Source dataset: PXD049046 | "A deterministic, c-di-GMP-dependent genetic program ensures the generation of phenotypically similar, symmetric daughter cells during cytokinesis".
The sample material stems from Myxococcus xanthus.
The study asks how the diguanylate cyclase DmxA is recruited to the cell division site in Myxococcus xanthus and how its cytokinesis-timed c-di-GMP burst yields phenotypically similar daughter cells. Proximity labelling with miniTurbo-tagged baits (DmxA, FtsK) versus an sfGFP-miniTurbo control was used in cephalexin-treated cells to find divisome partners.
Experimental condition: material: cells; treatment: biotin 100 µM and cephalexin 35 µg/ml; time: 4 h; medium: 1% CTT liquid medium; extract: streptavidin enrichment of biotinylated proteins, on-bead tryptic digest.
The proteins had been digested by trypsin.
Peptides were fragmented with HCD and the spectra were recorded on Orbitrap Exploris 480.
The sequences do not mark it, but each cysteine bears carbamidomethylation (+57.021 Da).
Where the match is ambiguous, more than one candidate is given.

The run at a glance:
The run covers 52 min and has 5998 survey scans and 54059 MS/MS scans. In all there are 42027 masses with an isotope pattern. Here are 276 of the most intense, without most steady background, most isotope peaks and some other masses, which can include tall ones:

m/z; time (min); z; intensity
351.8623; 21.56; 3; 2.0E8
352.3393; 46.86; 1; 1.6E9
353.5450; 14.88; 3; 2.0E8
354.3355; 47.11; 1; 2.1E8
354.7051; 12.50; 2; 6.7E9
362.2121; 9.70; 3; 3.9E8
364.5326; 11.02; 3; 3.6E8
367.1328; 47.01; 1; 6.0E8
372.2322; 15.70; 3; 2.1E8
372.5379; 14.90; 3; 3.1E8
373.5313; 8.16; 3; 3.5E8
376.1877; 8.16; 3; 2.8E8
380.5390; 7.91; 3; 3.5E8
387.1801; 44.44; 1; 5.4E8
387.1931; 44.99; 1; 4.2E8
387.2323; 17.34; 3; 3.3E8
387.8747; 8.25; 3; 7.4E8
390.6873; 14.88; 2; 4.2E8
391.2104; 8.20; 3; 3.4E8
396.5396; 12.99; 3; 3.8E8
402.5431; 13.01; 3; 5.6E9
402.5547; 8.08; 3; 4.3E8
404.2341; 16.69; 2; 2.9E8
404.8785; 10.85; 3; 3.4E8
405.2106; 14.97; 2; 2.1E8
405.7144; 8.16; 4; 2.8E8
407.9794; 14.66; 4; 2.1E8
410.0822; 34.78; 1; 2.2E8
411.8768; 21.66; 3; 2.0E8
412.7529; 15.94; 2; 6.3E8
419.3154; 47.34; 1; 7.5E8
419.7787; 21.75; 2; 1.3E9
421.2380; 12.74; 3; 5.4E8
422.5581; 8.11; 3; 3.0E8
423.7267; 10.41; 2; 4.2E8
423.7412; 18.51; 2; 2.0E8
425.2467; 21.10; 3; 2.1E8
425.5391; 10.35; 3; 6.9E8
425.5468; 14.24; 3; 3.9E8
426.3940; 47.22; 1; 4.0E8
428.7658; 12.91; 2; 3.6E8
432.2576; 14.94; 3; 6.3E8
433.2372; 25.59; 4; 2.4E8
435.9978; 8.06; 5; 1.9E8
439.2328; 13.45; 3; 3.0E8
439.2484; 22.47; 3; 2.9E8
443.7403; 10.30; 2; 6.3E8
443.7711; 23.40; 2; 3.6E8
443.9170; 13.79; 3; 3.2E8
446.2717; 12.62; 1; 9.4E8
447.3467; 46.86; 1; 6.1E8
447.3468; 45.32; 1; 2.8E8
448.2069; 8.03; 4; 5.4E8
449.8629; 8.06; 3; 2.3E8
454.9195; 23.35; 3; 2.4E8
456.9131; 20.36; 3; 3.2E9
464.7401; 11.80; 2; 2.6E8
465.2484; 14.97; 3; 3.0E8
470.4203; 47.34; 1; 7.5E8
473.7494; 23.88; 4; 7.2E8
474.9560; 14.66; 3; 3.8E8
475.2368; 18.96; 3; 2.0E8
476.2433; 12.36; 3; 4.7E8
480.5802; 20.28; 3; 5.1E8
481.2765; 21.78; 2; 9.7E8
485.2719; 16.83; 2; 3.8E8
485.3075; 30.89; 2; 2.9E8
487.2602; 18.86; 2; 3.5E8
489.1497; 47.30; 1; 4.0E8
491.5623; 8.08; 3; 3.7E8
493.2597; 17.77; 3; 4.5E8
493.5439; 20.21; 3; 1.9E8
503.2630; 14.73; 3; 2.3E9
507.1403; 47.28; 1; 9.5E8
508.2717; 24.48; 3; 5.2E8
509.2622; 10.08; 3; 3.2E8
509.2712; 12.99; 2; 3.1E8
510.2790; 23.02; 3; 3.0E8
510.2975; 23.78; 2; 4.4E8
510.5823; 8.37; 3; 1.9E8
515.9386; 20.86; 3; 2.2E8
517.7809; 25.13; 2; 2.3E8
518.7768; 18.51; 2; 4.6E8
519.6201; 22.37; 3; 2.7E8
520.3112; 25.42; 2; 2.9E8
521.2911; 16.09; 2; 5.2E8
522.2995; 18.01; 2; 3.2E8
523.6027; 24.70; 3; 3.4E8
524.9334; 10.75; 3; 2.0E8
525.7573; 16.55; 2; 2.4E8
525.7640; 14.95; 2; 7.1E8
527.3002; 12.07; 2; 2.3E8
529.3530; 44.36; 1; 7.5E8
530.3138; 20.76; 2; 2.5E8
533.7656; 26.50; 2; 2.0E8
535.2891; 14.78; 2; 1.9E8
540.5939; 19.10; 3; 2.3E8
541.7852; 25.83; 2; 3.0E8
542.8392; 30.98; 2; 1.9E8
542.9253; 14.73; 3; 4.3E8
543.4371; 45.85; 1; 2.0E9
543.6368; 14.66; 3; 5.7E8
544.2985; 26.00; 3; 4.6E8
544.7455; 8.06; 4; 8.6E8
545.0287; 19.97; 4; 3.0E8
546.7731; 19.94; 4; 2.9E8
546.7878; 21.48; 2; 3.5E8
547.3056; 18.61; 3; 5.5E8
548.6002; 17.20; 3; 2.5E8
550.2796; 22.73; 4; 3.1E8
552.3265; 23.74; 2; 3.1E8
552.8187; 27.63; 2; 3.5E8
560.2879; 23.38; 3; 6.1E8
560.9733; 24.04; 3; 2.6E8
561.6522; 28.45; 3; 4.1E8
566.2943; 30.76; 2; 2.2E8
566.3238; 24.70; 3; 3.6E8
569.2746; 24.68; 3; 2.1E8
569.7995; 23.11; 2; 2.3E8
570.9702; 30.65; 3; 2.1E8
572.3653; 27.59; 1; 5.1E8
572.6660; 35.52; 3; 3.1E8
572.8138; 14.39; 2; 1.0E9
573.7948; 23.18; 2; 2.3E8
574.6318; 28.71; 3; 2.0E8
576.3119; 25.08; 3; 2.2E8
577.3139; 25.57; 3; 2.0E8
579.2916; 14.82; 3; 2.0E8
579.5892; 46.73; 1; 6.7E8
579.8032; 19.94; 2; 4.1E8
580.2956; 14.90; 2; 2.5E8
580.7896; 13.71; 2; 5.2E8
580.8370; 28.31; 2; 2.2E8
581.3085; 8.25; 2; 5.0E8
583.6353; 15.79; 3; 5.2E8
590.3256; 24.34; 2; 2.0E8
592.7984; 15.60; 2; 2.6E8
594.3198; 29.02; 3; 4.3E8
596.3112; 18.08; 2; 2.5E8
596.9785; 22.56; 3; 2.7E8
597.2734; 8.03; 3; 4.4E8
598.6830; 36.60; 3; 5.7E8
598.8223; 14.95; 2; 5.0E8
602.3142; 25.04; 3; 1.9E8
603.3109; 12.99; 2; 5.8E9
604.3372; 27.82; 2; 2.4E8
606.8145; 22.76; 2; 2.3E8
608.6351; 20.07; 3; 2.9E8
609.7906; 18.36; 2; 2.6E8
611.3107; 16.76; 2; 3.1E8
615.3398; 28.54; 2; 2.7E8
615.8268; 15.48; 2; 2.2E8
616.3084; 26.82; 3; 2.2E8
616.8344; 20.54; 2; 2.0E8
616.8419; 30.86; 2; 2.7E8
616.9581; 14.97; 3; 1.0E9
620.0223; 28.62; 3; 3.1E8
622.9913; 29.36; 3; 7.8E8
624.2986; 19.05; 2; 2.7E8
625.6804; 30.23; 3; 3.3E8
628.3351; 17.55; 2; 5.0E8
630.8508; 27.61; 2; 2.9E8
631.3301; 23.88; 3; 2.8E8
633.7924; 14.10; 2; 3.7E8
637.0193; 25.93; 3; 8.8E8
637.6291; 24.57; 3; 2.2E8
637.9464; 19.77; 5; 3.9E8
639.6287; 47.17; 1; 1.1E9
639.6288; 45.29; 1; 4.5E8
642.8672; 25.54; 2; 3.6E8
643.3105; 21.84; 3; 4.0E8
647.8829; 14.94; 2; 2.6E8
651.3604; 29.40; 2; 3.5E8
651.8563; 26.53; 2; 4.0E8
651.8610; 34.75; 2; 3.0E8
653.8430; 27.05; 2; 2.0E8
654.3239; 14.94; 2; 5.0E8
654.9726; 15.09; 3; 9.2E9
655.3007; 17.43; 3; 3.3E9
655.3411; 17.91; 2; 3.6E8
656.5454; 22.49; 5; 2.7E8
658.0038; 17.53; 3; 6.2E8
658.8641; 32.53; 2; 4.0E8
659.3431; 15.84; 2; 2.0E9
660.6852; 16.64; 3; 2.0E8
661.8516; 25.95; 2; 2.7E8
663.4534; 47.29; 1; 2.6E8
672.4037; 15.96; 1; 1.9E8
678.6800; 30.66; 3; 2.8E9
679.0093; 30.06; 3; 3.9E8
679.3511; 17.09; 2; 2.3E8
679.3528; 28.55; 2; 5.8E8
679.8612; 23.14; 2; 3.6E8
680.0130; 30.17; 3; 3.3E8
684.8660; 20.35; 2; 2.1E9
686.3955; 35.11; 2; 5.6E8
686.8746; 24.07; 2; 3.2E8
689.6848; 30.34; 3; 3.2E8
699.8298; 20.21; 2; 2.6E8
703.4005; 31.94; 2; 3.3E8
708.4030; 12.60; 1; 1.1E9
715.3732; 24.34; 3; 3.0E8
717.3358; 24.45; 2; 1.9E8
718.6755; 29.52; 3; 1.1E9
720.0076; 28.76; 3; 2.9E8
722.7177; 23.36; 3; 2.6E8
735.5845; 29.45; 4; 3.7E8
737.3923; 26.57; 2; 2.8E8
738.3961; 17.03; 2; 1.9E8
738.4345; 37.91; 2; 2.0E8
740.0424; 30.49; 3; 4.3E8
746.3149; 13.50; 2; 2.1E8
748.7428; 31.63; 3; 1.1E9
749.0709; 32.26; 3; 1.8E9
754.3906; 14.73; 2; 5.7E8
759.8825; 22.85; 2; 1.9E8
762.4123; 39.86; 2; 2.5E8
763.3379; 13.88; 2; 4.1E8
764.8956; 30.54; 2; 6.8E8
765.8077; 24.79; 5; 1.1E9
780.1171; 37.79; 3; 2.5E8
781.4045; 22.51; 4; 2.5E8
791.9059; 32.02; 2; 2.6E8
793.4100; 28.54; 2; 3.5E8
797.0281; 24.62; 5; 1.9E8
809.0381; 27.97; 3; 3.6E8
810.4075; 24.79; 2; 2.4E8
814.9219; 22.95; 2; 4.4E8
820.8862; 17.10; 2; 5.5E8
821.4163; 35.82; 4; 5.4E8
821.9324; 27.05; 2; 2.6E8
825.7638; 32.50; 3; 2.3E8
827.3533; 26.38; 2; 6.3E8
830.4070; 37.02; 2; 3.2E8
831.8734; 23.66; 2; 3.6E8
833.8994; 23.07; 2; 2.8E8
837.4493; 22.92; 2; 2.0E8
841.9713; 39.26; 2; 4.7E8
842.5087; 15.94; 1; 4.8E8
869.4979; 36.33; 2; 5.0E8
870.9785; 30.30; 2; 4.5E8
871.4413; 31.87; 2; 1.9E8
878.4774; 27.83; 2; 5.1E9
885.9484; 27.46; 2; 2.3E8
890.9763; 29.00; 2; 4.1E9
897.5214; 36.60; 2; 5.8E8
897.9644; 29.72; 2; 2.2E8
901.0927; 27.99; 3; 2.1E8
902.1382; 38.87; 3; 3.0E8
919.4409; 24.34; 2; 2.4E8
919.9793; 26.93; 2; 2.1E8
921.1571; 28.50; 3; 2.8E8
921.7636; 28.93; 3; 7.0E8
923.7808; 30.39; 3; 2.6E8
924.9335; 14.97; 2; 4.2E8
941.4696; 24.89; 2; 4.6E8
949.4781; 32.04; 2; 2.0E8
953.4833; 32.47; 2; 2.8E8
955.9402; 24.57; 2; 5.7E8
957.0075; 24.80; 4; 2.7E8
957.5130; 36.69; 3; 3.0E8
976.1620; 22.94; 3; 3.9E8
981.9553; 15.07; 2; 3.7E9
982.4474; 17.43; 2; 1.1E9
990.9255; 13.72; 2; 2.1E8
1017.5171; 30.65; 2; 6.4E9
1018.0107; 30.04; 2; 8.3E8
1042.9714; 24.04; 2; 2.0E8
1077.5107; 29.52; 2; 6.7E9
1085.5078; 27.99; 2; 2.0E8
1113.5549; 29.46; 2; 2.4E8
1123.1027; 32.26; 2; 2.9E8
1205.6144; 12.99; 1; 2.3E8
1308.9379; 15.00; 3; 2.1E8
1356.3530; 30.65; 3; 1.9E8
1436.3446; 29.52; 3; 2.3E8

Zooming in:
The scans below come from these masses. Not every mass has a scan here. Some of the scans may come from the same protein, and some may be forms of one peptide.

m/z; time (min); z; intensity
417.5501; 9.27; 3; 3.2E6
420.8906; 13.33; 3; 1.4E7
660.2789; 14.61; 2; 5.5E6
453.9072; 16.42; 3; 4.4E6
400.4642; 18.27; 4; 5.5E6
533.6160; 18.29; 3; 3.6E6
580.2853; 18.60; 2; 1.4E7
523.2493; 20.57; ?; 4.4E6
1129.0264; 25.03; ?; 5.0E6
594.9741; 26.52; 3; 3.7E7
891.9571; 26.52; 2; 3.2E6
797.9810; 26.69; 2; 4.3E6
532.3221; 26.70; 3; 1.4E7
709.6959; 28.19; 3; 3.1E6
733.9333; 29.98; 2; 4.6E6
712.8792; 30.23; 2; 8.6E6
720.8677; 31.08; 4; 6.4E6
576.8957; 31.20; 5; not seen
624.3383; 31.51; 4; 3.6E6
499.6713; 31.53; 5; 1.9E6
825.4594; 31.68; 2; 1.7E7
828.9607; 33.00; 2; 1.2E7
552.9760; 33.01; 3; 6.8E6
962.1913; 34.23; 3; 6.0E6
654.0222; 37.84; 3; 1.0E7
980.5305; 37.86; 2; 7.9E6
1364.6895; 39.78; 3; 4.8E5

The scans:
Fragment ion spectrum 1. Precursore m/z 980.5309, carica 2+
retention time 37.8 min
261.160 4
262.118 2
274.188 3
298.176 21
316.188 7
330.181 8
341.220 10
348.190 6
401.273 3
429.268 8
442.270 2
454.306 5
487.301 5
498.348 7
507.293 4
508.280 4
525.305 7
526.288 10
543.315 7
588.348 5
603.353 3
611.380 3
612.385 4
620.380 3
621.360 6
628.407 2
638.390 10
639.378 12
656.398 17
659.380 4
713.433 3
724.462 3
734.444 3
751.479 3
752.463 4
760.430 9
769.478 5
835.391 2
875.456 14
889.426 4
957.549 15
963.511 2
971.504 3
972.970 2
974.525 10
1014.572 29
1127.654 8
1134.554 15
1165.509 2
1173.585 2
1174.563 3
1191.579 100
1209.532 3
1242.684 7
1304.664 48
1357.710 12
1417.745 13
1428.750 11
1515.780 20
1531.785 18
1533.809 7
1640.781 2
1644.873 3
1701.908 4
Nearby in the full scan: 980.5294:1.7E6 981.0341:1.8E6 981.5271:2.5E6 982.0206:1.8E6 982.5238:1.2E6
Matched peaks: 274.188 (y2); 487.301 (y5); 588.348 (y6); 659.380 (y7); 760.430 (y8); 875.456 (y9); 974.525 (y10); 1134.554 (y11); 1191.579 (y12); 1304.664 (y13); 1417.745 (y14); 1531.785 (y15); 1644.873 (y16); 316.188 (b3); 429.268 (b4); 543.315 (b5); 656.398 (b6); 769.478 (b7); 1174.563 (y12-17); 298.176 (b3-18); 525.305 (b5-18); 526.288 (b5-17); 638.390 (b6-18); 639.378 (b6-17); 751.479 (b7-18); 752.463 (b7-17); 401.273 (a4); 628.407 (a6); 341.220 (internal LLN); 454.306 (internal LLNL)
Best candidate: TTLLNLIGCVDTATGGVVR - high, 99%
From: ABC transporter, ATP-binding protein (MXAN_2430, Q1D9M3)
Likely also present: LFSVSADDLGPFTNPLLR, charge 2, m/z 981.52; its peaks: 261.160 (b2); 348.190 (b3); 612.385 (y5); 713.433 (y6); 957.549 (y8); 1014.572 (y9); 1127.654 (y10); 1242.684 (y11); 1357.710 (y12); 1428.750 (y13); 1515.780 (y14)

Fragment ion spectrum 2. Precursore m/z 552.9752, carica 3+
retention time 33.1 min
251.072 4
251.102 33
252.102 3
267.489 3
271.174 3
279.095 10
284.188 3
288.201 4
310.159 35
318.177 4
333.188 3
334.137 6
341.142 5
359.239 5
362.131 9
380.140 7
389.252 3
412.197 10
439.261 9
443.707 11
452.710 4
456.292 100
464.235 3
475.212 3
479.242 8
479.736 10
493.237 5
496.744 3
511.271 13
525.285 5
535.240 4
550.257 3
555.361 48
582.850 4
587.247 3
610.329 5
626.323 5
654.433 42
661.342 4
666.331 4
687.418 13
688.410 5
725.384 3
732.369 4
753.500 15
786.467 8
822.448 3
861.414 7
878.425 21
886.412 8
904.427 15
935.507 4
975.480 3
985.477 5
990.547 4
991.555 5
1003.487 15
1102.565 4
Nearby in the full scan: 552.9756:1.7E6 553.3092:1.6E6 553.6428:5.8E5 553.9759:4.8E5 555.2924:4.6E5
Matched peaks: 288.201 (y2); 359.239 (y3); 456.292 (y4); 555.361 (y5); 654.433 (y6); 753.500 (y7); 582.850 (y9^2+); 279.095 (b2); 380.140 (b3); 493.237 (b4); 550.257 (b5); 904.427 (b6); 452.710 (b6^2+); 1003.487 (b7); 1102.565 (b8); 271.174 (y2-17); 439.261 (y4-17); 362.131 (b3-18); 475.212 (b4-18); 886.412 (b6-18); 443.707 (b6-18^2+); 985.477 (b7-18); 251.102 (a2); 511.271 (internal GK[Biotin]V); 525.285 (internal LGK[Biotin])
Best candidate: DYTLGK[Biotin]VVVPALR - fairly high, 90%
From: ABC transporter, ATP-binding protein (MXAN_2430, Q1D9M3)

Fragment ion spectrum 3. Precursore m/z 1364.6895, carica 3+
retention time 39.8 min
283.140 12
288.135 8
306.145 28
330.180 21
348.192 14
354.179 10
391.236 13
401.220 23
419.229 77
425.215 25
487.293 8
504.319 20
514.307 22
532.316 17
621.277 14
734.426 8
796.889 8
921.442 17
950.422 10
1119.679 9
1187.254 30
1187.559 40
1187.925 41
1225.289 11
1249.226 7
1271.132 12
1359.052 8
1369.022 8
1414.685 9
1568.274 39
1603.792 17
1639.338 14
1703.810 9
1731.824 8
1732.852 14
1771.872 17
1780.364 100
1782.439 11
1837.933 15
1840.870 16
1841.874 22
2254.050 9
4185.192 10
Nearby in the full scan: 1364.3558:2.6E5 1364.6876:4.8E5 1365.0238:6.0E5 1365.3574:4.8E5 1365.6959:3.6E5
Matched peaks: 621.277 (y5); 950.422 (y8); 1840.870 (y16); 1568.274 (y30^2+); 1603.792 (y31^2+); 1639.338 (y32^2+); 1731.824 (y34^2+); 1780.364 (y35^2+); 348.192 (b3); 419.229 (b4); 532.316 (b5); 1771.872 (y35-17^2+); 330.180 (b3-18); 401.220 (b4-18); 514.307 (b5-18); 391.236 (a4); 504.319 (a5); 283.140 (internal PGQ); 288.135 (internal SFA-18); 306.145 (internal SFA); 354.179 (internal PGQA); 425.215 (internal PGQAA); 1841.874 (y16 iso1)
Best candidate: LSFALPGQAAPIVTVALAGGEDATPPMHLDTVTLDTDEEK with an M+1 precursor - fairly high, 90%
From: DUF2169 domain-containing protein (MXAN_7132, Q1CWH8)

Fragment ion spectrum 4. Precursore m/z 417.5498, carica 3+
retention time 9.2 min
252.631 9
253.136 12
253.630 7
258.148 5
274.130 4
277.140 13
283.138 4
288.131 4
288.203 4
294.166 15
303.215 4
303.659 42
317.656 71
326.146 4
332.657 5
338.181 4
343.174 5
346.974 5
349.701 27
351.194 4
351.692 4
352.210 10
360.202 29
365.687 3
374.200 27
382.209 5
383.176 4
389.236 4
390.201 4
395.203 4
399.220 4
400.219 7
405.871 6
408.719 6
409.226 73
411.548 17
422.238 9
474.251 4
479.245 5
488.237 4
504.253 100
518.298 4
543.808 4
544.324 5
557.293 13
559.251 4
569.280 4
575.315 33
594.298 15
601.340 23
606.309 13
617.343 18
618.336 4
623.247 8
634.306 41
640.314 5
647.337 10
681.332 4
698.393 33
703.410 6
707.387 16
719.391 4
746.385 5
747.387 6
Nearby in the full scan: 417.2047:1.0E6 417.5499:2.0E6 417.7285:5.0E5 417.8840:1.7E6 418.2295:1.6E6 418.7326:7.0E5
Matched peaks: 360.202 (y3); 504.253 (y5); 252.631 (y5^2+); 617.343 (y6); 746.385 (y7); 479.245 (y9^2+); 557.293 (y10^2+); 294.166 (b2); 253.136 (b4^2+); 634.306 (b5); 317.656 (b5^2+); 747.387 (b6); 374.200 (b6^2+); 343.174 (y3-17); 277.140 (b2-17); 488.237 (b4-17); 365.687 (b6-17^2+); 606.309 (a5); 411.548 (p-18^3+); 258.148 (internal LSG)
Best candidate: HRPNELSGGQR - high, 99%
From: ABC transporter, ATP-binding protein (MXAN_2430, Q1D9M3)
Likely also present: KHETNAM[Oxidation]FQK, charge 3, m/z 417.20; its peaks: 395.203 (b3); 422.238 (y3); 569.280 (y4); 640.314 (y5); 681.332 (b6)

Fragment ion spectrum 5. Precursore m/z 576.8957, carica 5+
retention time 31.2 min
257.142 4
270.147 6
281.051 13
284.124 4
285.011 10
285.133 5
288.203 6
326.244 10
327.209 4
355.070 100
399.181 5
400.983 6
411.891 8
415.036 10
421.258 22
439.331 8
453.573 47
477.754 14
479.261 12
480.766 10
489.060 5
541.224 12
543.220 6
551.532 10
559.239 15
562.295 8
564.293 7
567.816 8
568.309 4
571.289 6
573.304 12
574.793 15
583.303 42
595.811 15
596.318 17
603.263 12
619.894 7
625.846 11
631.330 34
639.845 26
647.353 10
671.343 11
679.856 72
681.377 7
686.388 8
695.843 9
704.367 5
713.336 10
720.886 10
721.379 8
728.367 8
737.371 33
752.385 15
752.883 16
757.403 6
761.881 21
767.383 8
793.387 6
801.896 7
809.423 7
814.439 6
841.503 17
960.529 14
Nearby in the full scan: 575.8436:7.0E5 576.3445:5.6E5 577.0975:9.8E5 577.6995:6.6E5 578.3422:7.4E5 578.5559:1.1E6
Matched peaks: 479.261 (y4); 960.529 (y8); 480.766 (y8^2+); 595.811 (y10^2+); 631.330 (y11^2+); 679.856 (y12^2+); 453.573 (y12^3+); 737.371 (y13^2+); 801.896 (y14^2+); 285.133 (b2); 543.220 (b4); 477.754 (b8^2+); 583.303 (b10^2+); 639.845 (b11^2+); 704.367 (b12^2+); 761.881 (b13^2+); 671.343 (y12-17^2+); 728.367 (y13-18^2+); 574.793 (b10-17^2+); 257.142 (a2); 270.147 (internal PAT); 284.124 (internal DPA)
Best candidate: HFEEGLKLPNLEDPATEPLRDFGQK - high, 99%
From: DUF2169 domain-containing protein (MXAN_7132, Q1CWH8)

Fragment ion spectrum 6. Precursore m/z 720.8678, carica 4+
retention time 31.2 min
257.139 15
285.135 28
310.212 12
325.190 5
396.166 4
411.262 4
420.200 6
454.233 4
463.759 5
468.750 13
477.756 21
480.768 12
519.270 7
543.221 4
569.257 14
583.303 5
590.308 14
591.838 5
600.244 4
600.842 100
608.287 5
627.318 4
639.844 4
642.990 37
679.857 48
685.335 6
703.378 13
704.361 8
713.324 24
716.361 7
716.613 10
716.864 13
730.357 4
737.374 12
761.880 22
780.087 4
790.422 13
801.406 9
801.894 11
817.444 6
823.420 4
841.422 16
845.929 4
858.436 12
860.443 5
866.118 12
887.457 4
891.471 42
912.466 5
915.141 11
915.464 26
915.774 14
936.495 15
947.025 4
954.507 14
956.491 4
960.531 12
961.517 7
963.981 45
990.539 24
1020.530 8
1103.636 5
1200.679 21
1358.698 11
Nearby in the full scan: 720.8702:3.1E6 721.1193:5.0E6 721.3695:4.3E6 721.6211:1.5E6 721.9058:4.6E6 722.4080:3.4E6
Same neutral mass as scan 5, at another charge and at about the same time. Shared peaks include that scan's b11^2+, b12^2+, b13^2+, y8, y8^2+, y12^2+, y13^2+ and y14^2+.
Matched peaks: 960.531 (y8); 480.768 (y8^2+); 1358.698 (y12); 679.857 (y12^2+); 737.374 (y13^2+); 801.894 (y14^2+); 858.436 (y15^2+); 915.464 (y16^2+); 963.981 (y17^2+); 642.990 (y17^3+); 1020.530 (y18^2+); 780.087 (y21^3+); 866.118 (y23^3+); 915.141 (y24^3+); 285.135 (b2); 543.221 (b4); 600.244 (b5); 713.324 (b6); 841.422 (b7); 954.507 (b8); 477.756 (b8^2+); 583.303 (b10^2+); 639.844 (b11^2+); 704.361 (b12^2+); 761.880 (b13^2+); 845.929 (b15^2+); 801.406 (b21^3+); 396.166 (b3-18); 823.420 (b7-18); 936.495 (b8-18); 468.750 (b8-18^2+); 887.457 (b16-18^2+); 257.139 (a2); 685.335 (a6); 716.361 (p-18^4+); 716.613 (p-17^4+); 325.190 (internal LPN); 454.233 (internal PNLE); 569.257 (internal PNLED); 716.864 (p-17^4+ iso1)
Best candidate: HFEEGLKLPNLEDPATEPLRDFGQK - high, 99%
From: DUF2169 domain-containing protein (MXAN_7132, Q1CWH8)

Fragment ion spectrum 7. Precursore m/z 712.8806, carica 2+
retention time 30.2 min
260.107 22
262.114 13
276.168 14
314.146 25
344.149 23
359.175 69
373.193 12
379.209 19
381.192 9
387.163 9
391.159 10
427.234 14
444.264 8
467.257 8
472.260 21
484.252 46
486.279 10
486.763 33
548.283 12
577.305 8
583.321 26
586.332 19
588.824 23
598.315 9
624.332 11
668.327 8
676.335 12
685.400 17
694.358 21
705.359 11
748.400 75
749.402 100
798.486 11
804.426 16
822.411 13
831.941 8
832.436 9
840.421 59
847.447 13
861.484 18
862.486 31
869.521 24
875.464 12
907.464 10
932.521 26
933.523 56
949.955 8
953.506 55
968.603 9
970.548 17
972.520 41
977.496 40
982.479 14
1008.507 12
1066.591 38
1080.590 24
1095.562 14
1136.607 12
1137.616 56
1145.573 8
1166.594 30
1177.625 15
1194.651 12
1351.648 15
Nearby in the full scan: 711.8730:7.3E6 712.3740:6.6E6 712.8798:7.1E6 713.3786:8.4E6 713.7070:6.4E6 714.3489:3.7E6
Matched peaks: 314.146 (y3); 427.234 (y4); 484.252 (y5); 583.321 (y6); 840.421 (y8); 953.506 (y9); 1066.591 (y10); 1194.651 (y11); 359.175 (b3); 472.260 (b4); 694.358 (y7-17); 822.411 (y8-18); 1177.625 (y11-17); 588.824 (y11-18^2+); 444.264 (a4); 373.193 (internal MQL); 486.279 (internal MQLL)
Best candidate: VMQLLEQVGLASH - high, 99%
From: ABC transporter, ATP-binding protein (MXAN_2430, Q1D9M3)

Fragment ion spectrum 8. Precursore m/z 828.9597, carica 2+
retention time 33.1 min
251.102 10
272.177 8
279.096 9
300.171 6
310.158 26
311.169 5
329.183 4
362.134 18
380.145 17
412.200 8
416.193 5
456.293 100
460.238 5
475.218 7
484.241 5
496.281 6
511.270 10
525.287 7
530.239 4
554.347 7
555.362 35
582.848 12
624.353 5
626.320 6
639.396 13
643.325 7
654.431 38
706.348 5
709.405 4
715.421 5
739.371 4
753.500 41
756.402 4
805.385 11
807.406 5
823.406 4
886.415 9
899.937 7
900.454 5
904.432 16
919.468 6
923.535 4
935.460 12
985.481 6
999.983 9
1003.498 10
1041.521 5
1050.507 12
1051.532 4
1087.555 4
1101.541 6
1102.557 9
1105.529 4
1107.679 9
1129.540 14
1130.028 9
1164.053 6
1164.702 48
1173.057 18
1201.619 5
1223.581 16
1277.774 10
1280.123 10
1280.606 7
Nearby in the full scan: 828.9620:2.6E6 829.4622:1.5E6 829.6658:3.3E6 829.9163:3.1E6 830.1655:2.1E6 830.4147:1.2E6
The same neutral mass as scan 2, at another charge and at about the same time. The peaks in common include that scan's b6, b7, b8, y4, y5, y6, y7 and y9^2+.
Matched peaks: 456.293 (y4); 555.362 (y5); 654.431 (y6); 753.500 (y7); 1107.679 (y8); 554.347 (y8^2+); 1164.702 (y9); 582.848 (y9^2+); 1277.774 (y10); 639.396 (y10^2+); 279.096 (b2); 380.145 (b3); 904.432 (b6); 1003.498 (b7); 1102.557 (b8); 1201.619 (b9); 362.134 (b3-18); 475.218 (b4-18); 886.415 (b6-18); 985.481 (b7-18); 251.102 (a2); 412.200 (internal GK[Biotin]); 511.270 (internal GK[Biotin]V); 525.287 (internal LGK[Biotin]); 624.353 (internal LGK[Biotin]V)
Best candidate: DYTLGK[Biotin]VVVPALR - fairly high, 90%
From: ABC transporter, ATP-binding protein (MXAN_2430, Q1D9M3)

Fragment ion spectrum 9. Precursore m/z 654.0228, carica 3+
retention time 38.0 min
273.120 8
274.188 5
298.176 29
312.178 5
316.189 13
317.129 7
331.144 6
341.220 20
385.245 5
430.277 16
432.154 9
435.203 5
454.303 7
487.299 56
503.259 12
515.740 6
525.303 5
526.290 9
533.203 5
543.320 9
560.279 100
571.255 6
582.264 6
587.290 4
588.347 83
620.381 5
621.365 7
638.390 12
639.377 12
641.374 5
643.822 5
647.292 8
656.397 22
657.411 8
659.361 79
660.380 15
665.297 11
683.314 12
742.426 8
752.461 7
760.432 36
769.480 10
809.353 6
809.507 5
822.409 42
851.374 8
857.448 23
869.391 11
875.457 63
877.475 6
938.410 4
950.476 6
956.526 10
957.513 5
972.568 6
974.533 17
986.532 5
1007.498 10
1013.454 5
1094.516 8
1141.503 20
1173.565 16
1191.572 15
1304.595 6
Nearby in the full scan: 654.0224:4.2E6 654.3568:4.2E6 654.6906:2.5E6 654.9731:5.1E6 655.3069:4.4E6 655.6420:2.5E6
The same neutral mass as scan 1, in a different charge state and at about the same time. Shared peaks include scan 1's b7, y2, y5, y6, y8, y9, y10 and y12.
Matched peaks: 274.188 (y2); 430.277 (y4); 487.299 (y5); 588.347 (y6); 760.432 (y8); 875.457 (y9); 974.533 (y10); 1191.572 (y12); 316.189 (b3); 543.320 (b5); 656.397 (b6); 769.480 (b7); 986.532 (b9); 641.374 (y7-18); 742.426 (y8-18); 857.448 (y9-18); 956.526 (y10-18); 957.513 (y10-17); 1173.565 (y12-18); 587.290 (y12-18^2+); 643.822 (y13-18^2+); 298.176 (b3-18); 525.303 (b5-18); 526.290 (b5-17); 638.390 (b6-18); 639.377 (b6-17); 752.461 (b7-17); 317.129 (internal GCV); 331.144 (internal IGC); 341.220 (internal LLN); 432.154 (internal GCVD); 454.303 (internal LLNL)
Best candidate: TTLLNLIGCVDTATGGVVR - high, 99%
From: ABC transporter, ATP-binding protein (MXAN_2430, Q1D9M3)
Likely also present: NAHSATTWSGQYVGGAEAR, charge 3, m/z 654.97; its peaks: 503.259 (y5); 560.279 (y6); 582.264 (b6); 683.314 (b7); 822.409 (y8); 869.391 (b8); 950.476 (y9); 1007.498 (y10); 1141.503 (b11)

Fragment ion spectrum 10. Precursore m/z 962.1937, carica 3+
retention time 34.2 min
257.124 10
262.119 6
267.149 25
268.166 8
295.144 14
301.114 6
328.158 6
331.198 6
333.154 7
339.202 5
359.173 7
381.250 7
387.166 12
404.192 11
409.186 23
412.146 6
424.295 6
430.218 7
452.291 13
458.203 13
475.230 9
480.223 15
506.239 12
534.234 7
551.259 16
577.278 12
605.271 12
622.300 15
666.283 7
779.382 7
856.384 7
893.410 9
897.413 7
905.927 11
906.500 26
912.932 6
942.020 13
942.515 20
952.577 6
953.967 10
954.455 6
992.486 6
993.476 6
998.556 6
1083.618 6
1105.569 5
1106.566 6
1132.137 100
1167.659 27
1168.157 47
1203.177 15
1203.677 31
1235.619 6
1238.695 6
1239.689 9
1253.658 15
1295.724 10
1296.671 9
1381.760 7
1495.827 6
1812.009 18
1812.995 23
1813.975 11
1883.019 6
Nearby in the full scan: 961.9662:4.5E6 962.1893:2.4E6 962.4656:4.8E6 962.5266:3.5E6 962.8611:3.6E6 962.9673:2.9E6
Matched peaks: 331.198 (y3); 952.577 (y10); 1253.658 (y13); 1381.760 (y14); 1812.009 (y18); 906.500 (y18^2+); 1883.019 (y19); 942.020 (y19^2+); 998.556 (y20^2+); 1083.618 (y22^2+); 1132.137 (y23^2+); 1167.659 (y24^2+); 1203.177 (y25^2+); 1238.695 (y26^2+); 1295.724 (y27^2+); 295.144 (b2); 409.186 (b3); 480.223 (b4); 551.259 (b5); 622.300 (b6); 534.234 (b5-17); 605.271 (b6-17); 267.149 (a2); 257.124 (internal NAA); 262.119 (internal FN); 268.166 (internal PGL); 333.154 (internal FNA); 339.202 (internal APGL); 381.250 (internal PGLI); 404.192 (internal FNAA); 942.515 (y19^2+ iso1); 1168.157 (y24^2+ iso1); 1203.677 (y25^2+ iso1)
Best candidate: FFNAAAPGLIAPGYLKGDEPVIIAGASPK - fairly high, 90%
From: DUF2169 domain-containing protein (MXAN_7132, Q1CWH8)

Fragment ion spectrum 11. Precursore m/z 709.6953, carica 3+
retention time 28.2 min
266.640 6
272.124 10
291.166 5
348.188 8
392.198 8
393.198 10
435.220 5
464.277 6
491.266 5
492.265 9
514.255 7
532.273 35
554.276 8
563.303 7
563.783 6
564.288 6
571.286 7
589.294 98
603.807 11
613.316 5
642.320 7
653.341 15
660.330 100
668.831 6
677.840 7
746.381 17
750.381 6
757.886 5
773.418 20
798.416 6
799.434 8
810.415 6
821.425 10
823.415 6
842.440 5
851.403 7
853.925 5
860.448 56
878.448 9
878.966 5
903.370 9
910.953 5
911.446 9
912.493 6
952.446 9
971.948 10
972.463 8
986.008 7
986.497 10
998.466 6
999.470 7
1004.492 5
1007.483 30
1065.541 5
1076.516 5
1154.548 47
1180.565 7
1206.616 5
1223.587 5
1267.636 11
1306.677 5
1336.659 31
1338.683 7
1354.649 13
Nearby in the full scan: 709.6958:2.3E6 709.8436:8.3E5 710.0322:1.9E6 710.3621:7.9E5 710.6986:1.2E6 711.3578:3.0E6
Matched peaks: 291.166 (y3); 348.188 (y4); 435.220 (y5); 532.273 (y6); 266.640 (y6^2+); 589.294 (y7); 660.330 (y8); 773.418 (y9); 860.448 (y10); 1306.677 (y14); 757.886 (y16^2+); 986.008 (y20^2+); 272.124 (b3); 514.255 (b5); 613.316 (b6); 750.381 (b7); 821.425 (b8); 878.448 (b9); 1007.483 (b10); 1154.548 (b11); 1267.636 (b12); 677.840 (b13^2+); 798.416 (b16^2+); 571.286 (y7-18); 642.320 (y8-18); 842.440 (y10-18); 1336.659 (b13-18); 668.831 (b13-18^2+)
Best candidate: GVDLEVHAGEFISIAGPSGSGK - high, 99%
From: ABC transporter, ATP-binding protein (MXAN_2430, Q1D9M3)

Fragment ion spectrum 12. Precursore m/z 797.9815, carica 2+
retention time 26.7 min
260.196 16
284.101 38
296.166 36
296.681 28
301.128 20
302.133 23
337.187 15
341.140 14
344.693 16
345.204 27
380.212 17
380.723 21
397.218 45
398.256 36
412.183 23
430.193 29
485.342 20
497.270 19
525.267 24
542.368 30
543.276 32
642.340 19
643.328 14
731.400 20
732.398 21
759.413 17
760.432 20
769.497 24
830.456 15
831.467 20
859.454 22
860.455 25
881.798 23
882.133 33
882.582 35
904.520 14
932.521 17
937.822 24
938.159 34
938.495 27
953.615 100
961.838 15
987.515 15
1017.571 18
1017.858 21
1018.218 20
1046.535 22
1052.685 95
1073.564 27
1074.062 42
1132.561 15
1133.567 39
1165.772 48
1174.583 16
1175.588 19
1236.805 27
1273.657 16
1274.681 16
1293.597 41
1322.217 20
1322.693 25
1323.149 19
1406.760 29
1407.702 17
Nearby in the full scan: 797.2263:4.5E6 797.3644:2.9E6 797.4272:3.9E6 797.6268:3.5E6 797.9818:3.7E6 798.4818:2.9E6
Matched peaks: 485.342 (y4); 542.368 (y5); 769.497 (y7); 882.582 (y8); 953.615 (y9); 1052.685 (y10); 1165.772 (y11); 1236.805 (y12); 430.193 (b5); 543.276 (b6); 642.340 (b7); 341.140 (b4-18); 412.183 (b5-18); 525.267 (b6-18); 302.133 (internal ATE)
Best candidate: GATEALVALQVGPLKK - high, 99%
From: DUF2169 domain-containing protein (MXAN_7132, Q1CWH8)

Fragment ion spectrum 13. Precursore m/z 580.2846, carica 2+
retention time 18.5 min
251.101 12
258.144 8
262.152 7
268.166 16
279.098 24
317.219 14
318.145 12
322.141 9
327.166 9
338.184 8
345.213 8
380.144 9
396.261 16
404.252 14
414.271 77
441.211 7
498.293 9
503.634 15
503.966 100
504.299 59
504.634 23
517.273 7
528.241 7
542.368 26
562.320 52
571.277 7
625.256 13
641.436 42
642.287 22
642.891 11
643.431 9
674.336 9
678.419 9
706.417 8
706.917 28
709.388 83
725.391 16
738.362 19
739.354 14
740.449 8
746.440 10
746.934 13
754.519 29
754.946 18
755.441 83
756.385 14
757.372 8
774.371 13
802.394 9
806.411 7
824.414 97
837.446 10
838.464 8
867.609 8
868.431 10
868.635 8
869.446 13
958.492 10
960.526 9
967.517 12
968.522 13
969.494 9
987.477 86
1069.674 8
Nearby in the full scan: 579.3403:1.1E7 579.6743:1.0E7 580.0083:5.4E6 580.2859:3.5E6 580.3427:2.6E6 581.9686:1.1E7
Matched peaks: 317.219 (y3); 404.252 (y4); 562.320 (y6); 709.388 (y7); 824.414 (y8); 987.477 (y9); 806.411 (y8-18); 318.145 (b3-18); 571.277 (p-18^2+); 258.144 (internal SGL); 380.144 (internal TYD)
Best candidate: ATYDFGTSGLK - high, 99%
From: DUF2169 domain-containing protein (MXAN_7132, Q1CWH8)

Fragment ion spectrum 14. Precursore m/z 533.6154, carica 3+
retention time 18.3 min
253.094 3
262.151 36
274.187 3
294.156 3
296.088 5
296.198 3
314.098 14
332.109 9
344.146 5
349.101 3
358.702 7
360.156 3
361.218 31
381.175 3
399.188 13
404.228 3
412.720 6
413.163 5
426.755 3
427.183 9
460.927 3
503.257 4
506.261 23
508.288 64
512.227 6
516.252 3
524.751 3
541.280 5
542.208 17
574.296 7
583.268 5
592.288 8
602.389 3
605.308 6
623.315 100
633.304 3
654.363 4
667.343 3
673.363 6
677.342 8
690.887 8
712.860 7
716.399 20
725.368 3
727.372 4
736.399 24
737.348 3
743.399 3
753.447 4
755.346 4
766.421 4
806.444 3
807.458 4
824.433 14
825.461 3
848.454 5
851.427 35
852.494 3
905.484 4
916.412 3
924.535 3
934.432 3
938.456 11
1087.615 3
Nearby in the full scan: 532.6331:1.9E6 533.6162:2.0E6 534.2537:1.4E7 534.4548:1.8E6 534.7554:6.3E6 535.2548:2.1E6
Matched peaks: 506.261 (y4); 716.399 (y6); 358.702 (y6^2+); 1087.615 (y10); 690.887 (y13^2+); 460.927 (y13^3+); 413.163 (b4); 512.227 (b5); 583.268 (b6); 755.346 (b8); 737.348 (b8-18)
Best candidate: SMGHVAATKPLPFDK - fairly high, 90%
From: DUF2169 domain-containing protein (MXAN_7132, Q1CWH8)
Likely also present: ESDLDFVSR, charge 2, m/z 534.25; its peaks: 262.151 (y2); 332.109 (b3); 361.218 (y3); 508.288 (y4); 623.315 (y5); 736.399 (y6); 851.427 (y7); 938.456 (y8)

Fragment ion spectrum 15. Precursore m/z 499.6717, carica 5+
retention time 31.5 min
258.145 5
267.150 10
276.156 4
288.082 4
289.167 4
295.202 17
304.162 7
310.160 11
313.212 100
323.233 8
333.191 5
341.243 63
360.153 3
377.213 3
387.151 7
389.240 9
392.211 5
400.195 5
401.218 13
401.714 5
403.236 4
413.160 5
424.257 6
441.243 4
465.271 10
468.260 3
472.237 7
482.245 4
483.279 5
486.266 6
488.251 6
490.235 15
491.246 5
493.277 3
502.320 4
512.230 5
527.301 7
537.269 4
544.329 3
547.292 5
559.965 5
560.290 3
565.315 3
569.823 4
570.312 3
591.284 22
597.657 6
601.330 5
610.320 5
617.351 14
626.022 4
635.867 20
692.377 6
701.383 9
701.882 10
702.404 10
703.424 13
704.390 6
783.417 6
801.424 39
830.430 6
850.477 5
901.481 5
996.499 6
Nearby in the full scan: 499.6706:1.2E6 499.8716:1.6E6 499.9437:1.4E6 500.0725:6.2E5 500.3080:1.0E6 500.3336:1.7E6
Matched peaks: 304.162 (y2); 490.235 (y3); 591.284 (y4); 801.424 (y6); 401.218 (y6^2+); 701.383 (y11^2+); 413.160 (b4); 512.230 (b5); 547.292 (b11^2+); 565.315 (b16^3+); 597.657 (b17^3+); 472.237 (y3-18); 783.417 (y6-18); 392.211 (y6-18^2+); 570.312 (y9-18^2+); 692.377 (y11-18^2+); 482.245 (b10-17^2+); 360.153 (internal PFD); 488.251 (internal PFDK); 601.330 (internal PFDKI); 701.882 (y11^2+ iso1)
Best candidate: SMGHVAATKPLPFDKIPLTWER - fairly high, 90%
From: DUF2169 domain-containing protein (MXAN_7132, Q1CWH8)

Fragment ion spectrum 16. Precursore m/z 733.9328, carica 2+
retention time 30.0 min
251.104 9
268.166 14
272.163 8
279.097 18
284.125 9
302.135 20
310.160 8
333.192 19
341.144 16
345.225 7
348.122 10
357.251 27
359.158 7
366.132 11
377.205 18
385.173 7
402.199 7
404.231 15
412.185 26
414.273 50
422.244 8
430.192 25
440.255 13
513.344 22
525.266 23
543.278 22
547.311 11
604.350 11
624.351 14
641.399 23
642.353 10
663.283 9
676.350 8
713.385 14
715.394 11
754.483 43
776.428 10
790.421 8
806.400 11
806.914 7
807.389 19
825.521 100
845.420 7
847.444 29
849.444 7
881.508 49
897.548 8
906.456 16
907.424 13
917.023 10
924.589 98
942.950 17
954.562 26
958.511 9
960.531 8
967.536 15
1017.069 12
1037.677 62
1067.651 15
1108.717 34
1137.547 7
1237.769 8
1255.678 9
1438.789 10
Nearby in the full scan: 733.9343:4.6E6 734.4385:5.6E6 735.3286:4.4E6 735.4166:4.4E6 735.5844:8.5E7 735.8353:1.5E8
Relative to scan 12, the neutral mass is about 128.10 Da lighter. Recurring here: scan 12's b5, b6 and b7. Moved by the same mass: that scan's y4 to 357.251 (y3 here), y5 to 414.273 (y4 here), y7 to 641.399 (y6 here), y8 to 754.483 (y7 here), y9 to 825.521 (y8 here).
Matched peaks: 357.251 (y3); 414.273 (y4); 513.344 (y5); 641.399 (y6); 754.483 (y7); 825.521 (y8); 924.589 (y9); 1037.677 (y10); 1108.717 (y11); 1237.769 (y12); 359.158 (b4); 430.192 (b5); 543.278 (b6); 642.353 (b7); 713.385 (b8); 341.144 (b4-18); 412.185 (b5-18); 525.266 (b6-18); 402.199 (a5); 268.166 (internal GPL); 284.125 (internal ATE-18); 302.135 (internal ATE)
Best candidate: GATEALVALQVGPLK - high, 99%
From: DUF2169 domain-containing protein (MXAN_7132, Q1CWH8)

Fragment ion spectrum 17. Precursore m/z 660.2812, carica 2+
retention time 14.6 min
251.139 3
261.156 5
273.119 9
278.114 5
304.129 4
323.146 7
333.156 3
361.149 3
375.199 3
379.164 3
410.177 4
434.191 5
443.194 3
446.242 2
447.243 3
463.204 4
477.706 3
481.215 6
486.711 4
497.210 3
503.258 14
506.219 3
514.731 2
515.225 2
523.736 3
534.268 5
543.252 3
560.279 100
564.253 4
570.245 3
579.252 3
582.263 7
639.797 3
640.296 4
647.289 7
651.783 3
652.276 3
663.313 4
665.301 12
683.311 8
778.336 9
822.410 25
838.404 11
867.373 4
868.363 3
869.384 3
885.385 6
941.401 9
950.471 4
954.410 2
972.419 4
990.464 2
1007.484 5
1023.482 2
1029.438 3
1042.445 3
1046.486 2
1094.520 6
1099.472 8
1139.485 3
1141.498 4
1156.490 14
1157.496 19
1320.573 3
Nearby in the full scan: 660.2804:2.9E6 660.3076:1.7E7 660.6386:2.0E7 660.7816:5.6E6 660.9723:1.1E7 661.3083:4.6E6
Matched peaks: 261.156 (y2); 534.268 (y4); 663.313 (y5); 778.336 (y6); 941.401 (y7); 1042.445 (y8); 1099.472 (y9); 1156.490 (y10); 278.114 (b3); 379.164 (b4); 570.245 (y10-17^2+); 361.149 (b4-18); 1157.496 (y10 iso1)
Best candidate: YGGTYDESWNK - high, 99%
From: DUF2169 domain-containing protein (MXAN_7132, Q1CWH8)

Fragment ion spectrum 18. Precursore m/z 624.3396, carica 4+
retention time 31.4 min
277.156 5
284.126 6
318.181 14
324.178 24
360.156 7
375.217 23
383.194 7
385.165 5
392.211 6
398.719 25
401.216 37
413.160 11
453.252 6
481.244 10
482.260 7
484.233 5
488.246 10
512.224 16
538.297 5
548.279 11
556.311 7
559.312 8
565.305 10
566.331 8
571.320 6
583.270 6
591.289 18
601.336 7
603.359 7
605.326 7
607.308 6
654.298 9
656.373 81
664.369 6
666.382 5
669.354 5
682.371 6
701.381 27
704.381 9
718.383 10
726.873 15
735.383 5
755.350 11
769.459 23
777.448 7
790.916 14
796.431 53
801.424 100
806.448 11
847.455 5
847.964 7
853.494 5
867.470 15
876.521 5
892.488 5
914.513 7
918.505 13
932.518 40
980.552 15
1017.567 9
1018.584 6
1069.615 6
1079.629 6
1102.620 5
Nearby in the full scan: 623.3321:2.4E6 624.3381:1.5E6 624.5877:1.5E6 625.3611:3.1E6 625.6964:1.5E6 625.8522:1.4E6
The same neutral mass as scan 15, at another charge and at about the same time. Recurring here: that scan's b4, b5, b16^3+, y4, y6, y6^2+ and y11^2+.
Matched peaks: 591.289 (y4); 704.381 (y5); 801.424 (y6); 401.216 (y6^2+); 914.513 (y7); 701.381 (y11^2+); 806.448 (y13^2+); 413.160 (b4); 512.224 (b5); 583.270 (b6); 654.298 (b7); 755.350 (b8); 669.354 (b13^2+); 726.873 (b14^2+); 790.916 (b15^2+); 847.455 (b16^2+); 565.305 (b16^3+); 392.211 (y6-18^2+); 538.297 (b11-18^2+); 385.165 (a4); 484.233 (a5); 360.156 (internal PFD); 601.336 (internal PFDKI); 847.964 (b16^2+ iso1)
Best candidate: SMGHVAATKPLPFDKIPLTWER - high, 99%
From: DUF2169 domain-containing protein (MXAN_7132, Q1CWH8)

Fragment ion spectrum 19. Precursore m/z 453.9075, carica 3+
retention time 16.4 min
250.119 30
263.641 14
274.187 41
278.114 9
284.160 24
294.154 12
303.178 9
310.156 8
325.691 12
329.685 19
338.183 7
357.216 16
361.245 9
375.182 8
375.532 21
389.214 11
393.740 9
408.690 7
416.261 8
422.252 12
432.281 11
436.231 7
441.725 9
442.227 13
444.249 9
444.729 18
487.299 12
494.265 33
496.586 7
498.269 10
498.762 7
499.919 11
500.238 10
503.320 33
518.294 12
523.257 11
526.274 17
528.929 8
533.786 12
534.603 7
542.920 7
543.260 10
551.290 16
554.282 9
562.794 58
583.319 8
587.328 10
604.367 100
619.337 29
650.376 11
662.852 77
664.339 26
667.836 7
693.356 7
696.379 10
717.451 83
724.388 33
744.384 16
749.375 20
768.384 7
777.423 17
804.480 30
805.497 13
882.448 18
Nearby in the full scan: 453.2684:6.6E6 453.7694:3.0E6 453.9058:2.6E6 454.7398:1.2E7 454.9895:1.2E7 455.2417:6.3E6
Matched peaks: 274.187 (y2); 389.214 (y3); 526.274 (y4); 263.641 (y4^2+); 696.379 (y6); 882.448 (y8); 441.725 (y8^2+); 498.269 (y9^2+); 533.786 (y10^2+); 583.319 (y11^2+); 294.154 (b3); 664.339 (b7)
Best candidate: GHVALGEGLHDVR - high, 99%
From: DUF2169 domain-containing protein (MXAN_7132, Q1CWH8)
Likely also present: TSLTAAITK, charge 2, m/z 453.27; its peaks: 361.245 (y3); 432.281 (y4); 503.320 (y5); 604.367 (y6); 717.451 (y7); 804.480 (y8)

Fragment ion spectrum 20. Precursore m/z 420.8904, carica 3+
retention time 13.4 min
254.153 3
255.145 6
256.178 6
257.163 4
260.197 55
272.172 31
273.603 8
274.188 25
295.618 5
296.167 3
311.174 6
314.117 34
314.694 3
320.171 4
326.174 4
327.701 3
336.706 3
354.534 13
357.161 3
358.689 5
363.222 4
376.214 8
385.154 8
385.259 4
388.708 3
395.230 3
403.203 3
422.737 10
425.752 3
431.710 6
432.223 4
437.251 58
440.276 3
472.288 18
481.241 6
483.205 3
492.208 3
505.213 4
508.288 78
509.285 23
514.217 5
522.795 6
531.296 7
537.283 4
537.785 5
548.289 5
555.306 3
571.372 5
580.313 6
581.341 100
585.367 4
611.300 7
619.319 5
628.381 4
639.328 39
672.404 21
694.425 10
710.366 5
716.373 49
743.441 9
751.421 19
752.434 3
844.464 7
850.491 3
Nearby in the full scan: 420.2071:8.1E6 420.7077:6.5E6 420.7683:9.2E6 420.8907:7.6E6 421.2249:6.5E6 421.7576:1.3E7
Matched peaks: 272.172 (y2); 548.289 (y4); 619.319 (y5); 716.373 (y6); 358.689 (y6^2+); 844.464 (y7); 422.737 (y7^2+); 522.795 (y9^2+); 580.313 (y10^2+); 255.145 (y2-17)
Best candidate: TDTVKPAFEPR - high, 99%
From: DUF2169 domain-containing protein (MXAN_7132, Q1CWH8)
Likely also present: EAMAYVR, charge 2, m/z 420.21; its peaks: 274.188 (y2); 437.251 (y3); 508.288 (y4); 639.328 (y5); 710.366 (y6)

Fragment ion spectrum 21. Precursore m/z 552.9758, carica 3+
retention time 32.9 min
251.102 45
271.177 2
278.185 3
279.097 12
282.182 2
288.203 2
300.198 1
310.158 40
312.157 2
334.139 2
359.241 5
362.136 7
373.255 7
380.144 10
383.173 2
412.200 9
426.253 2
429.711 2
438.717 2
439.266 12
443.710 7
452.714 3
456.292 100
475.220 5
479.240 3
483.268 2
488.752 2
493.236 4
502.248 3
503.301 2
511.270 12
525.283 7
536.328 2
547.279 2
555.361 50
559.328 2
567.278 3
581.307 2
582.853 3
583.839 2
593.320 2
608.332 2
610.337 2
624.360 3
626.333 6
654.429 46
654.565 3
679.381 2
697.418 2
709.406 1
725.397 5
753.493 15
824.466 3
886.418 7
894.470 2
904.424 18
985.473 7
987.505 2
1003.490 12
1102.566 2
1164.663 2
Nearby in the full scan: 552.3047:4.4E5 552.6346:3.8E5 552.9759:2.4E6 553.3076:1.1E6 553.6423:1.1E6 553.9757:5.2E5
The same neutral mass as scan 8, at another charge and at about the same time. Recurring here: scan 8's b6, b7, b8, y4, y5, y6, y7 and y9^2+.
Matched peaks: 288.203 (y2); 359.241 (y3); 456.292 (y4); 555.361 (y5); 278.185 (y5^2+); 654.429 (y6); 753.493 (y7); 582.853 (y9^2+); 279.097 (b2); 380.144 (b3); 904.424 (b6); 452.714 (b6^2+); 1003.490 (b7); 502.248 (b7^2+); 1102.566 (b8); 271.177 (y2-17); 439.266 (y4-17); 362.136 (b3-18); 475.220 (b4-18); 886.418 (b6-18); 443.710 (b6-18^2+); 985.473 (b7-18); 251.102 (a2); 282.182 (internal PAL); 412.200 (internal GK[Biotin]); 511.270 (internal GK[Biotin]V); 525.283 (internal LGK[Biotin]); 610.337 (internal GK[Biotin]VV); 626.333 (internal TLGK[Biotin])
Best candidate: DYTLGK[Biotin]VVVPALR - fairly high, 90%
From: ABC transporter, ATP-binding protein (MXAN_2430, Q1D9M3)

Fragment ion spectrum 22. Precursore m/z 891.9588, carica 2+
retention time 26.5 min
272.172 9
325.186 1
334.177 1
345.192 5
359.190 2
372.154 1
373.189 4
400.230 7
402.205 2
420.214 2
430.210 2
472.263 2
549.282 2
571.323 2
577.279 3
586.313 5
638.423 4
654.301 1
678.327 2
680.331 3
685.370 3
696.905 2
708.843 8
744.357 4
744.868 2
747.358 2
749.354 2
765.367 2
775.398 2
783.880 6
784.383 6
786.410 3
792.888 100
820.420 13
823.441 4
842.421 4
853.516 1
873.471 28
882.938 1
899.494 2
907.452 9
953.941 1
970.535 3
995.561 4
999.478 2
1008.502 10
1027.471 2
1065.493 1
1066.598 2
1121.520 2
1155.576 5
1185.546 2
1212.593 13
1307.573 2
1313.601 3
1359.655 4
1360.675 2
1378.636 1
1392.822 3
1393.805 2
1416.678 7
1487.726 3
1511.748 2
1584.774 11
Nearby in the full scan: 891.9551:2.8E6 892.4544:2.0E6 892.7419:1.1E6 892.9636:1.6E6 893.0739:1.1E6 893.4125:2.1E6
Matched peaks: 272.172 (y2); 400.230 (y3); 586.313 (y4); 820.420 (y6); 907.452 (y7); 1008.502 (y8); 1155.576 (y9); 1212.593 (y10); 1359.655 (y11); 680.331 (y11^2+); 1416.678 (y12); 708.843 (y12^2+); 1487.726 (y13); 744.357 (y13^2+); 1584.774 (y14); 792.888 (y14^2+); 842.421 (y15^2+); 571.323 (b6); 1511.748 (b14); 783.880 (y14-18^2+); 784.383 (y14-17^2+); 325.186 (internal VPAG); 373.189 (internal PAGF); 430.210 (internal PAGFG); 577.279 (internal PAGFGF)
Best candidate: VVPAGFGFTSPHWQPR - high, 99%
From: DUF2169 domain-containing protein (MXAN_7132, Q1CWH8)

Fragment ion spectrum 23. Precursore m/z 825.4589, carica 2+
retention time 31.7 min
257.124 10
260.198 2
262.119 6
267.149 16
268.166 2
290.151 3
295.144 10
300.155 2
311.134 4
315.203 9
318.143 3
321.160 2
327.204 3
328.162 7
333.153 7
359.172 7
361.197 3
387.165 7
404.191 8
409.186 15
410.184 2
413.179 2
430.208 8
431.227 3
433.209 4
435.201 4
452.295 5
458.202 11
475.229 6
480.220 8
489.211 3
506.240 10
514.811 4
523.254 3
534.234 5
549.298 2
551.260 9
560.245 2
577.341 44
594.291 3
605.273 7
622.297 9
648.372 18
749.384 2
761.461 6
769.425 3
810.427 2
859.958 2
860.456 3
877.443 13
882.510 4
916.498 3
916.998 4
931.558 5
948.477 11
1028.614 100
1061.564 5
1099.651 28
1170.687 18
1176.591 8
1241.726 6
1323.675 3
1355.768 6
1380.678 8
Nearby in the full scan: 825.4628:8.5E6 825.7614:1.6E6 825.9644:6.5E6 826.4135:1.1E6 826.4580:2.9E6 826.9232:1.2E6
Against scan 10, the neutral mass is about 1234.66 Da lighter. Recurring here: scan 10's b2, b3, b4, b5 and b6. Moved by the same mass, divided by the ion's charge: that scan's y18 to 577.341 (y5 here), y19 to 648.372 (y6 here), y23^2+ to 514.811 (y10^2+ here).
Matched peaks: 260.198 (y2); 577.341 (y5); 648.372 (y6); 761.461 (y7); 931.558 (y9); 1028.614 (y10); 514.811 (y10^2+); 1099.651 (y11); 1170.687 (y12); 1241.726 (y13); 1355.768 (y14); 295.144 (b2); 409.186 (b3); 480.220 (b4); 551.260 (b5); 622.297 (b6); 534.234 (b5-17); 605.273 (b6-17); 267.149 (a2); 257.124 (internal NAA); 262.119 (internal FN); 268.166 (internal PGL); 318.143 (internal PGY); 328.162 (internal NAAA); 333.153 (internal FNA); 404.191 (internal FNAA); 431.227 (internal PGYL)
Best candidate: FFNAAAPGLIAPGYLK - high, 99%
From: DUF2169 domain-containing protein (MXAN_7132, Q1CWH8)
Likely also present: GVIGFDLAGAEASFPAK, charge 2, m/z 825.43; its peaks: 315.203 (y3); 327.204 (b4); 749.384 (y7); 877.443 (y9); 948.477 (y10); 1061.564 (y11); 1176.591 (y12); 1380.678 (y14)

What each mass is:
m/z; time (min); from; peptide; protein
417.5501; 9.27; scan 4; HRPNELSGGQR; ABC transporter, ATP-binding protein (Q1D9M3)
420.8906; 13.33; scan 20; TDTVKPAFEPR; DUF2169 domain-containing protein (Q1CWH8)
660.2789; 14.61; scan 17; YGGTYDESWNK; DUF2169 domain-containing protein (Q1CWH8)
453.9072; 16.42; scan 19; GHVALGEGLHDVR; DUF2169 domain-containing protein (Q1CWH8)
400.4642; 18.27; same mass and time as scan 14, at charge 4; SMGHVAATKPLPFDK; DUF2169 domain-containing protein (Q1CWH8)
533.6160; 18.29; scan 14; SMGHVAATKPLPFDK; DUF2169 domain-containing protein (Q1CWH8)
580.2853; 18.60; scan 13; ATYDFGTSGLK; DUF2169 domain-containing protein (Q1CWH8)
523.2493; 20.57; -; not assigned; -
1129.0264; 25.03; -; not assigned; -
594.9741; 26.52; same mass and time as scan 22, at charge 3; VVPAGFGFTSPHWQPR; DUF2169 domain-containing protein (Q1CWH8)
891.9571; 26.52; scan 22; VVPAGFGFTSPHWQPR; DUF2169 domain-containing protein (Q1CWH8)
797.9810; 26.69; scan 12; GATEALVALQVGPLKK; DUF2169 domain-containing protein (Q1CWH8)
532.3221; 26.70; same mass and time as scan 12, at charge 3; GATEALVALQVGPLKK; DUF2169 domain-containing protein (Q1CWH8)
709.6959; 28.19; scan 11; GVDLEVHAGEFISIAGPSGSGK; ABC transporter, ATP-binding protein (Q1D9M3)
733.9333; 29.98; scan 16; GATEALVALQVGPLK; DUF2169 domain-containing protein (Q1CWH8)
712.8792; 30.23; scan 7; VMQLLEQVGLASH; ABC transporter, ATP-binding protein (Q1D9M3)
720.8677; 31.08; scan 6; HFEEGLKLPNLEDPATEPLRDFGQK; DUF2169 domain-containing protein (Q1CWH8)
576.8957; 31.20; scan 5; HFEEGLKLPNLEDPATEPLRDFGQK; DUF2169 domain-containing protein (Q1CWH8)
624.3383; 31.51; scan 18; SMGHVAATKPLPFDKIPLTWER; DUF2169 domain-containing protein (Q1CWH8)
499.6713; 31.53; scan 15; SMGHVAATKPLPFDKIPLTWER; DUF2169 domain-containing protein (Q1CWH8)
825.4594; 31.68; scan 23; FFNAAAPGLIAPGYLK; DUF2169 domain-containing protein (Q1CWH8)
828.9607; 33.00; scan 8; DYTLGK[Biotin]VVVPALR; ABC transporter, ATP-binding protein (Q1D9M3)
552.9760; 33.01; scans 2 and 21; DYTLGK[Biotin]VVVPALR; ABC transporter, ATP-binding protein (Q1D9M3)
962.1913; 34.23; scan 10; FFNAAAPGLIAPGYLKGDEPVIIAGASPK; DUF2169 domain-containing protein (Q1CWH8)
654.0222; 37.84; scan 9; TTLLNLIGCVDTATGGVVR; ABC transporter, ATP-binding protein (Q1D9M3)
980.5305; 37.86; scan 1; TTLLNLIGCVDTATGGVVR; ABC transporter, ATP-binding protein (Q1D9M3)
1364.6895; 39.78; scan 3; LSFALPGQAAPIVTVALAGGEDATPPMHLDTVTLDTDEEK with an M+1 precursor; DUF2169 domain-containing protein (Q1CWH8)

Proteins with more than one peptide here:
- Scans 1, 2, 4, 7, 8, 9, 11 and 21: 5 peptides of ABC transporter, ATP-binding protein (MXAN_2430, Q1D9M3). These scans cover residues 19-72, 132-144 and 147-157 of its 247 residues.
- Scans 3, 5, 6, 10, 12, 13, 14, 15, 16, 17, 18, 19, 20, 22 and 23: 13 peptides of DUF2169 domain-containing protein (MXAN_7132, Q1CWH8). These scans cover residues 45-55, 105-120, 133-154, 162-172, 185-225, 228-238, 252-280, 283-322 and 329-341 of its 356 residues.